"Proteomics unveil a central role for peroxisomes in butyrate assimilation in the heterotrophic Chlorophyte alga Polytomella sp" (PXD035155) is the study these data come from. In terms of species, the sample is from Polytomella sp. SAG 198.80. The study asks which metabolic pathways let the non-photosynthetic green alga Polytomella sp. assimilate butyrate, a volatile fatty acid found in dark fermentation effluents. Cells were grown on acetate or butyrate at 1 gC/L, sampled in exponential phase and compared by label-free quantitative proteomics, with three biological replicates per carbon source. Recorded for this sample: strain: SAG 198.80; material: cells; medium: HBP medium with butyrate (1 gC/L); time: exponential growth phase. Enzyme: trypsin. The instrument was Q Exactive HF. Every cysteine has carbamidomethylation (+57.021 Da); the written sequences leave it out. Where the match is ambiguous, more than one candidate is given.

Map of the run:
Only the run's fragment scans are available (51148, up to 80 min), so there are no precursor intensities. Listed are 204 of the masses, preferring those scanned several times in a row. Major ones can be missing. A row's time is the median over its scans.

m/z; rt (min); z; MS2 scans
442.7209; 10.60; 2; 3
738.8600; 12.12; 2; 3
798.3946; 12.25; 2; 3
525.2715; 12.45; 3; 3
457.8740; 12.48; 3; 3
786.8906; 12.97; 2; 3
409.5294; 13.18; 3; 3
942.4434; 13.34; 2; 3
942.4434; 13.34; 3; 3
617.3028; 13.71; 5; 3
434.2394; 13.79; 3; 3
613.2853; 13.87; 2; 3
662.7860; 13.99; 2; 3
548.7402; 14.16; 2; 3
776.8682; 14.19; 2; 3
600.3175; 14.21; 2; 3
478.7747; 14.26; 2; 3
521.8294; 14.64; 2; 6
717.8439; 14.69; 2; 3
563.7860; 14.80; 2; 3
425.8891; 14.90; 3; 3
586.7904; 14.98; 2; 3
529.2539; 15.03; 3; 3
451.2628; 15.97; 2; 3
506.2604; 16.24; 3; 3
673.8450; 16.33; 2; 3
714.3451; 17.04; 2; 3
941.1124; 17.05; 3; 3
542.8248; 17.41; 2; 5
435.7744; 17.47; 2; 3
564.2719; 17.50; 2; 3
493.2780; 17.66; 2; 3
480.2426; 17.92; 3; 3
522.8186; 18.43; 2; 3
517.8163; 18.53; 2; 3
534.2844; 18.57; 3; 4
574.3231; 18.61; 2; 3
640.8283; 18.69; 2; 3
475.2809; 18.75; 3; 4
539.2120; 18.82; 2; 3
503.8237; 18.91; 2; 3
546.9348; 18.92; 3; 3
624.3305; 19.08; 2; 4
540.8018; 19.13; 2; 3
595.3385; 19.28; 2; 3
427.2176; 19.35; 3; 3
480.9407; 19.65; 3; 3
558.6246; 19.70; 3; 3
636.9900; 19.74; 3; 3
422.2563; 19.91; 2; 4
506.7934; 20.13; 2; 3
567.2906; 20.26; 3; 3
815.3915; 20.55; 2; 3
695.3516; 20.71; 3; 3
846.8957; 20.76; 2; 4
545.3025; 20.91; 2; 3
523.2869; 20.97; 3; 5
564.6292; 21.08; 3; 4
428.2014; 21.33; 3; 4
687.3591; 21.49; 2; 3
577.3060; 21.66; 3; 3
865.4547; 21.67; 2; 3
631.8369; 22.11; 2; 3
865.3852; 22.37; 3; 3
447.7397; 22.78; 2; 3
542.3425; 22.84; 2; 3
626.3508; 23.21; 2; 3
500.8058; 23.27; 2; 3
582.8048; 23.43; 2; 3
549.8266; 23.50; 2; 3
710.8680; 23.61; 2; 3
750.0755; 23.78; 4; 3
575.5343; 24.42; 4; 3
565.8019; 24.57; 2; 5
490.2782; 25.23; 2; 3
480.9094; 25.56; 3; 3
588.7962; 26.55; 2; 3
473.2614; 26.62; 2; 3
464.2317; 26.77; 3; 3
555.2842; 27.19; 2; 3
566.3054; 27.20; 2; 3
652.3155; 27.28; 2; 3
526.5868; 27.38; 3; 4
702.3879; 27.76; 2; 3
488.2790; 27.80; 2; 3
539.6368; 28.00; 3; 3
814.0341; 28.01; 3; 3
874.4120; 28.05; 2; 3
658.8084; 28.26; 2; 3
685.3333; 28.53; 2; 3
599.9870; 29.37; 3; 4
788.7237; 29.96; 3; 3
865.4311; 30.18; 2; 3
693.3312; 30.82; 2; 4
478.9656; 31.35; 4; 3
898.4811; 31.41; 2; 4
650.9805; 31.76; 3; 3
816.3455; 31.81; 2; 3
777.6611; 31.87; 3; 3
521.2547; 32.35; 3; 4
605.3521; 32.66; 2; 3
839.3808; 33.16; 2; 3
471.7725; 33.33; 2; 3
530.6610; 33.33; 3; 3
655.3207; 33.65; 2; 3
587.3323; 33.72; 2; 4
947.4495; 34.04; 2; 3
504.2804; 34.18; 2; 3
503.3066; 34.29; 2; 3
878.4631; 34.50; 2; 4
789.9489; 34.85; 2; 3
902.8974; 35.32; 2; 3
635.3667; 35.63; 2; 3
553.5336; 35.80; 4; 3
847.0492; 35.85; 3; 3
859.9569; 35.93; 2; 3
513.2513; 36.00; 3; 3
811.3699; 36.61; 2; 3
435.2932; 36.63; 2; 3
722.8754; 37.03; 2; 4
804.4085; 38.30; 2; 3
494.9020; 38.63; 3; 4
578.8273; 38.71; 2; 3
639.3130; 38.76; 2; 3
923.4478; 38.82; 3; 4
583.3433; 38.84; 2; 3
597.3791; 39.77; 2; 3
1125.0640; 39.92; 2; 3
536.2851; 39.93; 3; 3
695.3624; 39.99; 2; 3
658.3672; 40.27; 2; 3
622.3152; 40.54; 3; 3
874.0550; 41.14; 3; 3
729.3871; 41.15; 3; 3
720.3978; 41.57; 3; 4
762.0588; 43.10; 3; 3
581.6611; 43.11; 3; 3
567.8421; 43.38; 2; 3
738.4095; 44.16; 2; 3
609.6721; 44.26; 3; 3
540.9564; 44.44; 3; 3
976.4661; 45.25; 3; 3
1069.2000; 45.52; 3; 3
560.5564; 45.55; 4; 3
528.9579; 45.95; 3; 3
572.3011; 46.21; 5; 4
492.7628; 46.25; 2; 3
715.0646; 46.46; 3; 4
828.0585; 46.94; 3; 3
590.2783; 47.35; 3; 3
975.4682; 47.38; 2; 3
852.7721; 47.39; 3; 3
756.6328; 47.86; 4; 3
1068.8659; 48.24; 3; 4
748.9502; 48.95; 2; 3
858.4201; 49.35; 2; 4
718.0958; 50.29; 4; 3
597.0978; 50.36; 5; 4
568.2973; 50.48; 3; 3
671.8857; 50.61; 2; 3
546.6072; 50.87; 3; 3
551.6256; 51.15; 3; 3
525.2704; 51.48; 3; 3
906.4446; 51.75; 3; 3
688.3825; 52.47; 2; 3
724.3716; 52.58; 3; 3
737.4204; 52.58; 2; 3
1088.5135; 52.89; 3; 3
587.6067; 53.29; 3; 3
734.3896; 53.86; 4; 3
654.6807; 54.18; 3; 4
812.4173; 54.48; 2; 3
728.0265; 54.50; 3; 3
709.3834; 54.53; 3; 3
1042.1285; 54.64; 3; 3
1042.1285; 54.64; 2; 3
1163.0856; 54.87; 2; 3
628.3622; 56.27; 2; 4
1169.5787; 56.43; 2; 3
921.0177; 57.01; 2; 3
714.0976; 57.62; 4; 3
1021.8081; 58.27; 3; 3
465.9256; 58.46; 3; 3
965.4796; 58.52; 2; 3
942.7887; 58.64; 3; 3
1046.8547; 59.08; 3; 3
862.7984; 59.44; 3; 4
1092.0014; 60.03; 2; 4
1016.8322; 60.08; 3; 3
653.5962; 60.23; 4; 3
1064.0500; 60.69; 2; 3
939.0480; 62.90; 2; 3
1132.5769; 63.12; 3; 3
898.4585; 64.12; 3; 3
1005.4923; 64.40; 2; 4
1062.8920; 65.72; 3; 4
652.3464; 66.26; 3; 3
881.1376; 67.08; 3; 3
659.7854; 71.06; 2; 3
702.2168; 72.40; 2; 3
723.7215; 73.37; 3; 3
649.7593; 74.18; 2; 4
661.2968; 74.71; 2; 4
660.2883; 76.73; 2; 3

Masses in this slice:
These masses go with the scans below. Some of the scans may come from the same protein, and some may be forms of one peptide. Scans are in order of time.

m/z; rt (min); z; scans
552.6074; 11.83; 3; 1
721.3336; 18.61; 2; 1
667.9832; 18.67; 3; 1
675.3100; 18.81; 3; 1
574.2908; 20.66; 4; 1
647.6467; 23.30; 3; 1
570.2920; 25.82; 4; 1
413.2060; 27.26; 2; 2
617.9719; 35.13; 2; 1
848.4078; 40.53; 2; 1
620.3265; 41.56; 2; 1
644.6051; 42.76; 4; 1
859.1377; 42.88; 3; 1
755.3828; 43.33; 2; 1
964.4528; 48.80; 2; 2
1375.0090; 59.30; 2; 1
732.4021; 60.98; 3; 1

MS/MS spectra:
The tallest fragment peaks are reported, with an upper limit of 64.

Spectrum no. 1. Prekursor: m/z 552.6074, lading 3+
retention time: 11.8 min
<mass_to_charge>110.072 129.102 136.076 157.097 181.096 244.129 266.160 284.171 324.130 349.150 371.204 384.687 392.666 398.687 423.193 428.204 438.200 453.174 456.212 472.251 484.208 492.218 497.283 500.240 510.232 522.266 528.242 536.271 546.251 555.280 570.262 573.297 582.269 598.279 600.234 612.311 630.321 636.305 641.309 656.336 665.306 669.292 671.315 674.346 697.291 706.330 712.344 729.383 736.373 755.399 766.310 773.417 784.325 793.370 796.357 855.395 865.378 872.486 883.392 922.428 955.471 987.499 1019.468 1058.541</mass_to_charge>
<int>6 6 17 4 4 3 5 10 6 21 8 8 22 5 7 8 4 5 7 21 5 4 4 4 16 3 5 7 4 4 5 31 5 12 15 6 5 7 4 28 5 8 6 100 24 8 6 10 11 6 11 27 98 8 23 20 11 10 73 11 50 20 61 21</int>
Annotation: 284.171: y2 +HK | 371.204: y3 +S | 472.251: y4 +T | 573.297: y5 +T | 674.346: y6 +T | 773.417: y7 +V | 872.486: y8 +V | 987.499: y9 +D | 1058.541: y10 +A | 736.373: y13++ +FEH | 669.292: b6 | 784.325: b7 +D | 392.666: b7++ | 883.392: b8 +V | 129.102: y1-H2O | 266.160: y2-H2O | 555.280: y5-H2O | 656.336: y6-H2O | 755.399: y7-H2O | 766.310: b7-H2O | 865.378: b8-H2O | 157.097: a2 | 855.395: a8 | 324.130: internal HAD | 453.174: internal EHAD | 582.269: internal PFEHA | 697.291: internal PFEHAD | 110.072: Imm-H
Candidates:
1. SPFEHADVVTTTSHK | high, 99%

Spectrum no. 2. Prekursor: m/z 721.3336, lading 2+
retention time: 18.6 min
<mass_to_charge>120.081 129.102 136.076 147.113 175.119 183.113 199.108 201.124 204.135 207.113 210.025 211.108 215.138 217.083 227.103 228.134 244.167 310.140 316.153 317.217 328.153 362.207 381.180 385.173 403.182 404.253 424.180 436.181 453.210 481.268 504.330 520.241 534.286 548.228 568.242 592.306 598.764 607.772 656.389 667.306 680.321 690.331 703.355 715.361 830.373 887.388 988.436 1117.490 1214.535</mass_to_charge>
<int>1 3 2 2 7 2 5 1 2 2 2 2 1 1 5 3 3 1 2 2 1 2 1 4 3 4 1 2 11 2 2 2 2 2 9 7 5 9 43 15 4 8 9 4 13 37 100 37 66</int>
Annotation: 175.119: y1 +R | 453.210: y3 +YD | 568.242: y4 +D | 667.306: y5 +V | 830.373: y6 +Y | 887.388: y7 +G | 988.436: y8 +T | 1117.490: y9 +E | 1214.535: y10 +P | 607.772: y10++ | 228.134: b2 +LN | 436.181: y3-NH3 | 598.764: y10-H2O++ | 211.108: b2-NH3 | 199.108: internal PE-CO | 227.103: internal PE | 310.140: internal PET-H2O | 328.153: internal PET | 385.173: internal PETG | 136.076: Imm-Y
Candidates:
1. LNPETGYVDYDR | high, 99%

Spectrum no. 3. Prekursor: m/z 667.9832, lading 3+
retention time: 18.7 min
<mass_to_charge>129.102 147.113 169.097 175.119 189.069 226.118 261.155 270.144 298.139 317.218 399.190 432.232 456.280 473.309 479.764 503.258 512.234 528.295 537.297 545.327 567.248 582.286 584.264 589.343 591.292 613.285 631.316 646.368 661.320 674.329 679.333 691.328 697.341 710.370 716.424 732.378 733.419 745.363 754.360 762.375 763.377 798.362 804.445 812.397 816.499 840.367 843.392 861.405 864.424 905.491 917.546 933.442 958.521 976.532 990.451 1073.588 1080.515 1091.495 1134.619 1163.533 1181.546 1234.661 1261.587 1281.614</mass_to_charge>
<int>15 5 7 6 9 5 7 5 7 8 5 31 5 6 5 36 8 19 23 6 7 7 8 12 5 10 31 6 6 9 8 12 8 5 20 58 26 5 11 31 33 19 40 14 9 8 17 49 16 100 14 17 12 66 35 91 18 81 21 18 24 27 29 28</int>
Annotation: 175.119: y1 +R | 503.258: y5 | 631.316: y6 +Q | 861.405: y8 +ET | 990.451: y9 +E | 1091.495: y10 +T | 512.234: b5 | 613.285: b6 +T | 798.362: b8 +QG | 843.392: y8-H2O | 298.139: internal PEA | 399.190: internal PEAT | 584.264: internal PEATQG
Candidates:
1. VDPEATQGITEETQAAADR | high, 99%

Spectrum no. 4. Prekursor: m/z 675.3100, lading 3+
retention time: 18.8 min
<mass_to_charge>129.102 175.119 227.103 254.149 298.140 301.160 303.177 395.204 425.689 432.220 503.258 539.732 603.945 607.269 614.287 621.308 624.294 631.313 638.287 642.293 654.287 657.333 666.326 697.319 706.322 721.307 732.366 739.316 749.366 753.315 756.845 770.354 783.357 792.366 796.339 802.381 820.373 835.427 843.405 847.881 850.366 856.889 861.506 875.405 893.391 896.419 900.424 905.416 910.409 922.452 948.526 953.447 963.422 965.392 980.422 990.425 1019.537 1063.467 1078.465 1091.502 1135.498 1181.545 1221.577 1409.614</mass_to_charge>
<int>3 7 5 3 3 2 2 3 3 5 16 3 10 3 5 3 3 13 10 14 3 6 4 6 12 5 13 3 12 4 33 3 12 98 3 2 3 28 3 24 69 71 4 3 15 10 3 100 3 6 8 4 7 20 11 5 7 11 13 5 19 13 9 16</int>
Relative to scan 3, this peptide measures about 21.98 Da heavier. Recurring here: scan 3's y1, y5 and y6.
Annotation: 175.119: y1 +R | 432.220: y4 +AAD | 503.258: y5 +A | 631.313: y6 +Q | 732.366: y7 +T | 642.293: y12++ | 706.322: y13++ +Q | 756.845: y14++ +T | 792.366: y15++ +A | 856.889: y16++ +E | 905.416: y17++ +P | 603.945: y17+++ | 614.287: y6-NH3 | 843.405: y8-H2O | 697.319: y13-H2O++ | 783.357: y15-H2O++ | 847.881: y16-H2O++ | 896.419: y17-H2O++ | 227.103: internal PE | 298.140: internal PEA
Candidates:
1. VDPEATQGITEETQAAADR with a sodium ion in place of a proton (+21.982 Da); the site is not settled | fairly high, 90%

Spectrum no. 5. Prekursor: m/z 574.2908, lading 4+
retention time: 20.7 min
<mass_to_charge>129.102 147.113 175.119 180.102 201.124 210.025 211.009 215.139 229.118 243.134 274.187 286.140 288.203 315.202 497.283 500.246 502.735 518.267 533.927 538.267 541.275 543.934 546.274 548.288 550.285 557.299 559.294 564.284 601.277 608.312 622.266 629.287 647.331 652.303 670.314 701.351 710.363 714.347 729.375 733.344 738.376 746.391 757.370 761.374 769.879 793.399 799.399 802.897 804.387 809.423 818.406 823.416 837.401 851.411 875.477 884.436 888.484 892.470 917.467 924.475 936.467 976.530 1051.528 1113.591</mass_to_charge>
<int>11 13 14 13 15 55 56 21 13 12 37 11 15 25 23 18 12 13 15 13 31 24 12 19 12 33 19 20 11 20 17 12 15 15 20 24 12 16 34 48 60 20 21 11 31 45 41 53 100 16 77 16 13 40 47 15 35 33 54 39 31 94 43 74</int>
Annotation: 147.113: y1 +K | 315.202: y3 +PA | 799.399: y7 | 936.467: y8 +H | 701.351: y13++ | 769.879: y14++ +H | 818.406: y15++ +P | 518.267: b15+++ | 129.102: y1-H2O | 201.124: y2-NH3
Candidates:
1. IM[Oxidation]GLDLPHGGHLTHGYYTPAK | fairly high, 90%

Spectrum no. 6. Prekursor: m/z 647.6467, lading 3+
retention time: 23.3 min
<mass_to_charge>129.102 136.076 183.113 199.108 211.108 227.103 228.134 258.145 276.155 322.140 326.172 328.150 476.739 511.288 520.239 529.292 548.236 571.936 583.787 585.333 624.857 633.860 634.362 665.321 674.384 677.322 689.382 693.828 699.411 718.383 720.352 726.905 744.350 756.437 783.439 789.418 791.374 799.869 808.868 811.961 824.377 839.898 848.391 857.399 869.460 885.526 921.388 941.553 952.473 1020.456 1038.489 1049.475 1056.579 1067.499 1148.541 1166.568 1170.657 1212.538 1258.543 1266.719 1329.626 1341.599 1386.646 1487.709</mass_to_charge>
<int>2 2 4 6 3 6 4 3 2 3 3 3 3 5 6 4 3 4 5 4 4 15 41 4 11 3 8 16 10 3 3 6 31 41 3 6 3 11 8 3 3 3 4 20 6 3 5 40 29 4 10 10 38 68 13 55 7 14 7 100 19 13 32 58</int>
Relative to scan 2, this peptide measures about 499.27 Da heavier. Shared peaks include that scan's b2. Shifted by that mass: scan 2's y1 to 674.384 (y5 here), y3 to 952.473 (y7 here), y4 to 1067.499 (y8 here), y5 to 1166.568 (y9 here), y6 to 1329.626 (y10 here).
Annotation: 276.155: y2 +EK | 674.384: y5 +RLE | 789.418: y6 +D | 952.473: y7 +Y | 476.739: y7++ | 1067.499: y8 +D | 1166.568: y9 +V | 583.787: y9++ | 1329.626: y10 +Y | 665.321: y10++ | 1386.646: y11 +G | 693.828: y11++ | 1487.709: y12 +T | 744.350: y12++ | 808.868: y13++ +E | 857.399: y14++ +P | 571.936: y14+++ | 228.134: b2 +LN | 129.102: y1-H2O | 258.145: y2-H2O | 1049.475: y8-H2O | 1148.541: y9-H2O | 799.869: y13-H2O++ | 848.391: y14-H2O++ | 211.108: b2-NH3 | 824.377: b14-H2O++ | 199.108: internal PE-CO | 227.103: internal PE | 322.140: internal TGY | 328.150: internal PET | 548.236: internal PETGY | 136.076: Imm-Y
Candidates:
1. LNPETGYVDYDRLEEK | high, 99%
Likely interfering peptide: VTDGLGQPIDGKGPLTNVR (3+), giving 699.411: y6 | 756.437: y7 | 941.553: y9 | 1056.579: y10 | 1266.719: y12

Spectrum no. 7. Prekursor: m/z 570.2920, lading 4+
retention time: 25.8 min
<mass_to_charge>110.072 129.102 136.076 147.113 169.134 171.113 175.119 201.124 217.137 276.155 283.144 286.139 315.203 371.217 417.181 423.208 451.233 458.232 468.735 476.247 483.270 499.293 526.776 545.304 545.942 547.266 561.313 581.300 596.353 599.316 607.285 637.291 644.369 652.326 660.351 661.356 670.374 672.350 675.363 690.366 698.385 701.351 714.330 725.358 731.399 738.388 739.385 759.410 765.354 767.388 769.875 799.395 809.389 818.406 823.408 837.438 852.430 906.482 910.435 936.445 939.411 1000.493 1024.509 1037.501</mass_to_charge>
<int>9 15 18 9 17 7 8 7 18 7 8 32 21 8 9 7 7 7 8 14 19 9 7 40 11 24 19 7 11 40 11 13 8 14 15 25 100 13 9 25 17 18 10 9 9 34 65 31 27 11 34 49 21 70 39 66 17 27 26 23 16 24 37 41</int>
Against scan 5, this peptide measures about 16.00 Da lighter. Shared peaks include that scan's y1, y3, y7, y13++, y14++ and y15++.
Annotation: 147.113: y1 +K | 315.203: y3 +PA | 799.395: y7 | 936.445: y8 +H | 468.735: y8++ | 1037.501: y9 +T | 701.351: y13++ | 769.875: y14++ +H | 818.406: y15++ +P | 545.942: y15+++ | 129.102: y1-H2O | 201.124: y2-NH3 | 561.313: y5-H2O | 725.358: y6-NH3 | 809.389: y15-H2O++ | 217.137: a2 | 286.139: internal GLD | 417.181: internal MGLD | 110.072: Imm-H | 136.076: Imm-Y
Candidates:
1. IMGLDLPHGGHLTHGYYTPAK | fairly high, 90%

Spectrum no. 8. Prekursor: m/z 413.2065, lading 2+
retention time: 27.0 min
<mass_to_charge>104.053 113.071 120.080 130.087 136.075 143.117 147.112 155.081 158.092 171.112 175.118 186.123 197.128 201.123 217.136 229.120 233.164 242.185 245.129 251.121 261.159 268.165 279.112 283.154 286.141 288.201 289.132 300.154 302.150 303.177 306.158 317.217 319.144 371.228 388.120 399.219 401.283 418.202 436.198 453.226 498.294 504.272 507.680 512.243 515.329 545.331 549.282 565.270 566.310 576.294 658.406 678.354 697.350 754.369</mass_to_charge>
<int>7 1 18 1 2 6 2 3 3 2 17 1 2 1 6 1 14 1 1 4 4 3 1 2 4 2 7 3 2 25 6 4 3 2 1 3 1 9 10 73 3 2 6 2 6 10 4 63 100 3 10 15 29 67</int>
Annotation: 175.118: y1 +R | 306.158: y2 +M | 453.226: y3 +F | 566.310: y4 +I | 697.350: y5 +M | 754.369: y6 +G | 158.092: y1-NH3 | 289.132: y2-NH3 | 436.198: y3-NH3 | 549.282: y4-NH3 | 217.136: internal MI-CO | 233.164: internal IF-CO | 245.129: internal MI | 261.159: internal IF | 302.150: internal GMI | 104.053: Imm-M | 120.080: Imm-F
Candidates:
1. AGMIFMR | high, 99%

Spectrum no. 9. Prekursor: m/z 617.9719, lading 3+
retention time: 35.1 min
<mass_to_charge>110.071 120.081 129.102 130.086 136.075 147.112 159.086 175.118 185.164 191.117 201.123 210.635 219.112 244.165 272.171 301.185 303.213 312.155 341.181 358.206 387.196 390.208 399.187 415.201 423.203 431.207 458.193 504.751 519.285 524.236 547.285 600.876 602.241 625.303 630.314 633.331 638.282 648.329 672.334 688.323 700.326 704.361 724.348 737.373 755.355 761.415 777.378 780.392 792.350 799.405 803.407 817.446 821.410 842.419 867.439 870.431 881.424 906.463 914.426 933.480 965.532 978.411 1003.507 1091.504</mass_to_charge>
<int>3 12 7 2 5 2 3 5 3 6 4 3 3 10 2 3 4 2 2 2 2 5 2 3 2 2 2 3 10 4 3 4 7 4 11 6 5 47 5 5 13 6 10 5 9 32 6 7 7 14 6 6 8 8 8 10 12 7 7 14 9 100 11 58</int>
Annotation: 175.118: y1 +R | 303.213: y2 +K | 519.285: y4 +SE | 648.329: y5 +E | 761.415: y6 +I | 633.331: y10++ | 458.193: b4 | 700.326: b6 +EI | 978.411: b8 +YD | 1091.504: b9 +L | 630.314: y5-H2O | 136.075: Imm-Y
Candidates:
1. DADREIYDLIESEKR | high, 99%

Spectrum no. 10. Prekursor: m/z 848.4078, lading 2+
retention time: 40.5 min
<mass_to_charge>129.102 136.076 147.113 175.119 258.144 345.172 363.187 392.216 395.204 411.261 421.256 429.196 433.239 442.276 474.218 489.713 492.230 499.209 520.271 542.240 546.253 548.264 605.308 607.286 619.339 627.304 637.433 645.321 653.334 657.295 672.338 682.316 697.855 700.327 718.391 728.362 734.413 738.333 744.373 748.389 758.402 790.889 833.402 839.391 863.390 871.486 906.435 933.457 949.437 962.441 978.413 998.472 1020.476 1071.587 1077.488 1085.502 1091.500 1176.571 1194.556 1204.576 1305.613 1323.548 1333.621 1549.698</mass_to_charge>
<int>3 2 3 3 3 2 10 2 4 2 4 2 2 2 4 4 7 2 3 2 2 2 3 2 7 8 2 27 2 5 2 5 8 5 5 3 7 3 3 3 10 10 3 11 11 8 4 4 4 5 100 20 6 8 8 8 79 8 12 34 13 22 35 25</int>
Against scan 9, this peptide measures about 156.09 Da lighter. The peaks in common include scan 9's b6, b8 and b9. Moved by the same mass: scan 9's y4 to 363.187 (y3 here), y5 to 492.230 (y4 here), y6 to 605.308 (y5 here).
Annotation: 147.113: y1 +K | 363.187: y3 +SE | 492.230: y4 +E | 605.308: y5 +I | 718.391: y6 +L | 697.855: y11++ | 790.889: y13++ +AD | 700.327: b6 | 863.390: b7 +Y | 978.413: b8 +D | 489.713: b8++ | 1091.500: b9 +L | 546.253: b9++ | 1204.576: b10 +I | 1333.621: b11 +E | 1549.698: b13 +SE | 129.102: y1-H2O | 258.144: y2-H2O | 345.172: y3-H2O | 474.218: y4-H2O | 682.316: b6-H2O | 839.391: prec-H2O++ | 136.076: Imm-Y
Candidates:
1. DADREIYDLIESEK | high, 99%
Likely interfering peptide: AVNEPISIILPDGTQK (2+), giving 433.239: y4 | 548.264: y5 | 645.321: y6 | 758.402: y7 | 871.486: y8

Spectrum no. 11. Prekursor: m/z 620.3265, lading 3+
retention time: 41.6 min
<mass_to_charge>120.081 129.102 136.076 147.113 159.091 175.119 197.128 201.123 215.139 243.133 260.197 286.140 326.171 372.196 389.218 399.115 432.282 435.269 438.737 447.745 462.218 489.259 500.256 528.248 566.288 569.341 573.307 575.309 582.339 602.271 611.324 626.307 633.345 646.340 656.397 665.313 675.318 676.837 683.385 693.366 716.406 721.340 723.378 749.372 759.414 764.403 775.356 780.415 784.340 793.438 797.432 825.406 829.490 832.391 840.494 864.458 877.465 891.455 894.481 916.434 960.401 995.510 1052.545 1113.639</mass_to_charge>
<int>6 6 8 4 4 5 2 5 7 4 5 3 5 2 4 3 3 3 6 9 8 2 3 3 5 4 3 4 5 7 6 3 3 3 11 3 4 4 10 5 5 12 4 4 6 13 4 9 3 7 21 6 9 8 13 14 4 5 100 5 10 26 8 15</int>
Annotation: 147.113: y1 +K | 432.282: y4 +SVV | 569.341: y5 +H | 716.406: y6 +F | 829.490: y7 +L | 1113.639: y10 +GNI | 129.102: y1-H2O | 784.340: b8-H2O | 201.123: a2 | 120.081: Imm-F
Candidates:
1. VEDGLCAGNILFHSVVK selected as M+1 | fairly high, 90%

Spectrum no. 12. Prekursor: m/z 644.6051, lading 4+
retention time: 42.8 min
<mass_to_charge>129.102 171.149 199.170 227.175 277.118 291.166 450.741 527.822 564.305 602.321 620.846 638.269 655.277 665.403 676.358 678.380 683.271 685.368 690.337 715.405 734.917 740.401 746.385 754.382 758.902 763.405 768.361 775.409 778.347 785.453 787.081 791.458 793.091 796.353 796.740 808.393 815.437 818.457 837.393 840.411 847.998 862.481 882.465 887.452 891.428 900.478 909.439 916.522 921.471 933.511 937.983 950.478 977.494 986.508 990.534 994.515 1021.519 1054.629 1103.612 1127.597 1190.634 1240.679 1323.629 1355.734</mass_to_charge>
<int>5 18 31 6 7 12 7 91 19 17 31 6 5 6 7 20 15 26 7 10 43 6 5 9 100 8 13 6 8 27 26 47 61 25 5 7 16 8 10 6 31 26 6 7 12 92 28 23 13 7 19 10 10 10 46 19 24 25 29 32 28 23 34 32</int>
Annotation: 291.166: y3 +GSK | 785.453: y8 | 1054.629: y10 +LR | 527.822: y10++ | 1355.734: y12 +WD | 678.380: y12++ | 734.917: y13++ +L | 791.458: y14++ +I | 847.998: y15++ +L | 916.522: y16++ +H | 740.401: y20+++ | 793.091: y22+++ +TG | 129.102: y1-H2O | 602.321: b12-NH3++ | 171.149: a2
Candidates:
1. VVTGGTDNHLILWDLRPQGLVGSK | fairly high, 90%

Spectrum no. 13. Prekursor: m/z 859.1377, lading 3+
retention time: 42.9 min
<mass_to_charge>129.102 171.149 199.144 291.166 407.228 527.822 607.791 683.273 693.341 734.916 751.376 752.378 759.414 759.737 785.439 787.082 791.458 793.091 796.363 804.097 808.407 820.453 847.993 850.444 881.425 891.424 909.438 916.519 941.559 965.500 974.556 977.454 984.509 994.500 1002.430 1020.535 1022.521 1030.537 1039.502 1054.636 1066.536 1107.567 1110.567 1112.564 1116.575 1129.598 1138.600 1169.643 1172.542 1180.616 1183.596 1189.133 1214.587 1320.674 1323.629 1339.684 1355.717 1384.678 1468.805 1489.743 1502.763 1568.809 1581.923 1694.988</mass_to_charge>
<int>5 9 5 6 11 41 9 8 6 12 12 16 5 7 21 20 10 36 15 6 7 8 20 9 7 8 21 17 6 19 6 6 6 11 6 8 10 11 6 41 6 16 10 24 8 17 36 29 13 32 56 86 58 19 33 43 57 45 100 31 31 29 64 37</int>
Same neutral mass as scan 12, in a different charge state and at about the same time. Shared peaks include that scan's y10, y10++, y12, y13++, y14++, y15++, y16++ and y22+++.
Annotation: 291.166: y3 +GSK | 785.439: y8 | 941.559: y9 +R | 1054.636: y10 +L | 527.822: y10++ | 1169.643: y11 +D | 1355.717: y12 +W | 1468.805: y13 +L | 734.916: y13++ | 1581.923: y14 +I | 791.458: y14++ | 1694.988: y15 +L | 847.993: y15++ | 916.519: y16++ +H | 1138.600: y21++ | 759.414: y21+++ | 1189.133: y22++ +T | 793.091: y22+++ | 199.144: b2 +VV | 881.425: b9 | 994.500: b10 +L | 1107.567: b11 +I | 129.102: y1-H2O | 1129.598: y21-H2O++ | 1180.616: y22-NH3++ | 977.454: b10-NH3 | 752.378: b14-H2O++ | 171.149: a2
Candidates:
1. VVTGGTDNHLILWDLRPQGLVGSK | high, 99%

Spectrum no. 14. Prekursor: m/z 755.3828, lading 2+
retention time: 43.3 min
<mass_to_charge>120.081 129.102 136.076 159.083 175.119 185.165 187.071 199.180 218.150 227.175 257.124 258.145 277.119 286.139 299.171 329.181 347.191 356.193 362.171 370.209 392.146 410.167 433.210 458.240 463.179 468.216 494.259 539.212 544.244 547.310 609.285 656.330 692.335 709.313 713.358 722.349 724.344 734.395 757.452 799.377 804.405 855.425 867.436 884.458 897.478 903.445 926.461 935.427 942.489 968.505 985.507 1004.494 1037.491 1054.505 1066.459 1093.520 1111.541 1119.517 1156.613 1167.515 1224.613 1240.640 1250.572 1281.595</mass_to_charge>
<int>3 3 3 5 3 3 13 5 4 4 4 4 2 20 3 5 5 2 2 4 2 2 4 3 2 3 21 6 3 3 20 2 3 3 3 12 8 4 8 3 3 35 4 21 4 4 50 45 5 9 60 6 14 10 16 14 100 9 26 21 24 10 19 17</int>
Annotation: 218.150: y2 +AK | 347.191: y3 +E | 494.259: y4 +F | 609.285: y5 +D | 855.425: y7 +VF | 926.461: y8 +A | 1111.541: y10 +GQ | 1224.613: y11 +L | 187.071: b2 +GE | 286.139: b3 +V | 129.102: y1-H2O | 329.181: y3-H2O | 1037.491: y9-NH3 | 1093.520: y10-H2O | 884.458: b9-NH3 | 258.145: a3 | 257.124: internal GQA | 277.119: internal FE | 299.171: internal LGQ | 356.193: internal GQAV | 362.171: internal VFD | 370.209: internal LGQA | 392.146: internal DFE | 410.167: internal FDF | 433.210: internal AVFD | 463.179: internal DFEA | 539.212: internal FDFE | 120.081: Imm-F
Candidates:
1. GEVLGQAVFDFEAK | high, 99%

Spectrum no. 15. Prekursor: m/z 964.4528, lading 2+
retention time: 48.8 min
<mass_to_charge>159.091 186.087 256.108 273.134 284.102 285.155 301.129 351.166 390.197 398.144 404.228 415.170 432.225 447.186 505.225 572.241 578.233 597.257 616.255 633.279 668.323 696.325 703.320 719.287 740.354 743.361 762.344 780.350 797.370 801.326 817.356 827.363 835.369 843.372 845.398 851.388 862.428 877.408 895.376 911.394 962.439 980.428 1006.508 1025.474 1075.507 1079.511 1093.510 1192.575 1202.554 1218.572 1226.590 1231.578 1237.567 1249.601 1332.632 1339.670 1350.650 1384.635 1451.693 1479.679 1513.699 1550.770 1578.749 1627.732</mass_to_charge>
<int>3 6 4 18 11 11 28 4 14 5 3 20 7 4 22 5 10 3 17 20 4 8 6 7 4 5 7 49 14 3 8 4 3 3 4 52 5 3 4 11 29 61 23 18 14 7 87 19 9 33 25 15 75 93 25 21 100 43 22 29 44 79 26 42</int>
Annotation: no assignments
Candidates: no confident match

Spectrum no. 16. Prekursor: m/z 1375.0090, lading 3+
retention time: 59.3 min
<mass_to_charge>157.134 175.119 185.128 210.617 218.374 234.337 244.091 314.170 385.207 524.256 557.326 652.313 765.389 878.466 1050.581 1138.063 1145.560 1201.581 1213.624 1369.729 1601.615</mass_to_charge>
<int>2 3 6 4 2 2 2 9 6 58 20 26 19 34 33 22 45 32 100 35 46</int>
Annotation: 175.119: y1 +R | 524.256: y4 +PHD | 652.313: y5 +Q | 765.389: y6 +L | 1050.581: y9 +TAL | 1213.624: y10 +Y | 1369.729: y12 +GV | 1145.560: y21++ | 185.128: b2 +AL | 314.170: b3 +E | 385.207: b4 +A | 157.134: a2 | 244.091: internal DQ
Candidates:
1. ALEAFGVSDQEWGVNVQPYSGSPANFGVYTALLQPHDR selected as M+3 | medium, 80%
2. ALEAFGVSDQEWGVN[Deamidated]VQPYSGSPANFGVYTALLQPHDR selected as M+2 | very low, 5%
Either deamidation, or the instrument picked a heavier isotope.

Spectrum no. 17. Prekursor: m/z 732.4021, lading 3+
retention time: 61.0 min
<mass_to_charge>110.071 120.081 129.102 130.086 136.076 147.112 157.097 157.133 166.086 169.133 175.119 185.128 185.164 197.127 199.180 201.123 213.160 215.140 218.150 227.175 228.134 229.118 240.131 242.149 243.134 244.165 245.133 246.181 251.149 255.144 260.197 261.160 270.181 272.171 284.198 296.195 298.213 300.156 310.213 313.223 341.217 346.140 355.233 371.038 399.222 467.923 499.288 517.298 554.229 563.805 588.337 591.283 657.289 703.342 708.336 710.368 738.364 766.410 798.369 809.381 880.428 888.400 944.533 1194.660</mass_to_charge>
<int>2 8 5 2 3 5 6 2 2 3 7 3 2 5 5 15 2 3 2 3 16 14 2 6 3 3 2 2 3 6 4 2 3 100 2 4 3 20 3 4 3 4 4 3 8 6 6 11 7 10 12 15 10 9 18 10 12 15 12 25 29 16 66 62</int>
Annotation: 147.112: y1 +K | 260.197: y2 +L | 517.298: y5 +AGE | 588.337: y6 +A | 944.533: y10 | 157.097: b2 +VG | 228.134: b3 +A | 341.217: b4 +L | 130.086: y1-NH3 | 499.288: y5-H2O | 129.102: a2 | 313.223: a4 | 242.149: internal GAL | 270.181: internal GLV | 284.198: internal LVA | 298.213: internal ALL | 300.156: internal GEL | 346.140: internal MVD | 355.233: internal GALL | 110.071: Imm-H
Candidates:
1. VGALLMVDMAHISGLVAAGELK | fairly high, 90%

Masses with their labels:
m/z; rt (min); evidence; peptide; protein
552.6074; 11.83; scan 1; SPFEHADVVTTTSHK; Serine hydroxymethyltransferase (A0A7S0YGU1)
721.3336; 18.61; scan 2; LNPETGYVDYDR; Serine hydroxymethyltransferase (A0A7S0YGU1)
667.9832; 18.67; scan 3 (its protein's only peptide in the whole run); VDPEATQGITEETQAAADR; Uncharacterized protein (A0A7S0YQL0) (rests on one peptide)
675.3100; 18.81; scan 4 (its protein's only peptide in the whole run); VDPEATQGITEETQAAADR and a sodium ion in place of a proton (+21.982 Da), position not fixed by the fragments; Uncharacterized protein (A0A7S0YQL0) (rests on one peptide)
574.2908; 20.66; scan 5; IM[Oxidation]GLDLPHGGHLTHGYYTPAK; Serine hydroxymethyltransferase (A0A7S0YGU1)
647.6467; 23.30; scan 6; LNPETGYVDYDRLEEK; Serine hydroxymethyltransferase (A0A7S0YGU1)
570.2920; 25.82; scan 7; IMGLDLPHGGHLTHGYYTPAK; Serine hydroxymethyltransferase (A0A7S0YGU1)
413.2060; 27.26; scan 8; AGMIFMR; Serine hydroxymethyltransferase (A0A7S0YGU1)
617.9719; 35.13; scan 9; DADREIYDLIESEKR; Serine hydroxymethyltransferase (A0A7S0YGU1)
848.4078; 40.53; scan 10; DADREIYDLIESEK; Serine hydroxymethyltransferase (A0A7S0YGU1)
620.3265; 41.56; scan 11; VEDGLCAGNILFHSVVK selected as M+1; Brix domain-containing protein (A0A7S0V488)
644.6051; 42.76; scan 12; VVTGGTDNHLILWDLRPQGLVGSK; Serine hydroxymethyltransferase (A0A7S0YGU1)
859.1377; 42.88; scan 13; VVTGGTDNHLILWDLRPQGLVGSK; Serine hydroxymethyltransferase (A0A7S0YGU1)
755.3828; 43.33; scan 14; GEVLGQAVFDFEAK; Serine hydroxymethyltransferase (A0A7S0YGU1)
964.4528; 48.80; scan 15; unknown; -
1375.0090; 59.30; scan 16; ALEAFGVSDQEWGVNVQPYSGSPANFGVYTALLQPHDR selected as M+3 (uncertain); Serine hydroxymethyltransferase (A0A7S0YGU1)
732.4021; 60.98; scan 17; VGALLMVDMAHISGLVAAGELK; Serine hydroxymethyltransferase (A0A7S0YGU1)

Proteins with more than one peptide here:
- Scans 1, 2, 5, 6, 7, 8, 9, 10, 12, 13, 14, 16 and 17: 11 peptides of Serine hydroxymethyltransferase (PPAR00522_LOCUS6047, A0A7S0YGU1, Polytomella parva). These scans cover residues 20-34, 92-150, 166-181, 213-249, 256-262, 274-287 and 345-368 of its 477 residues.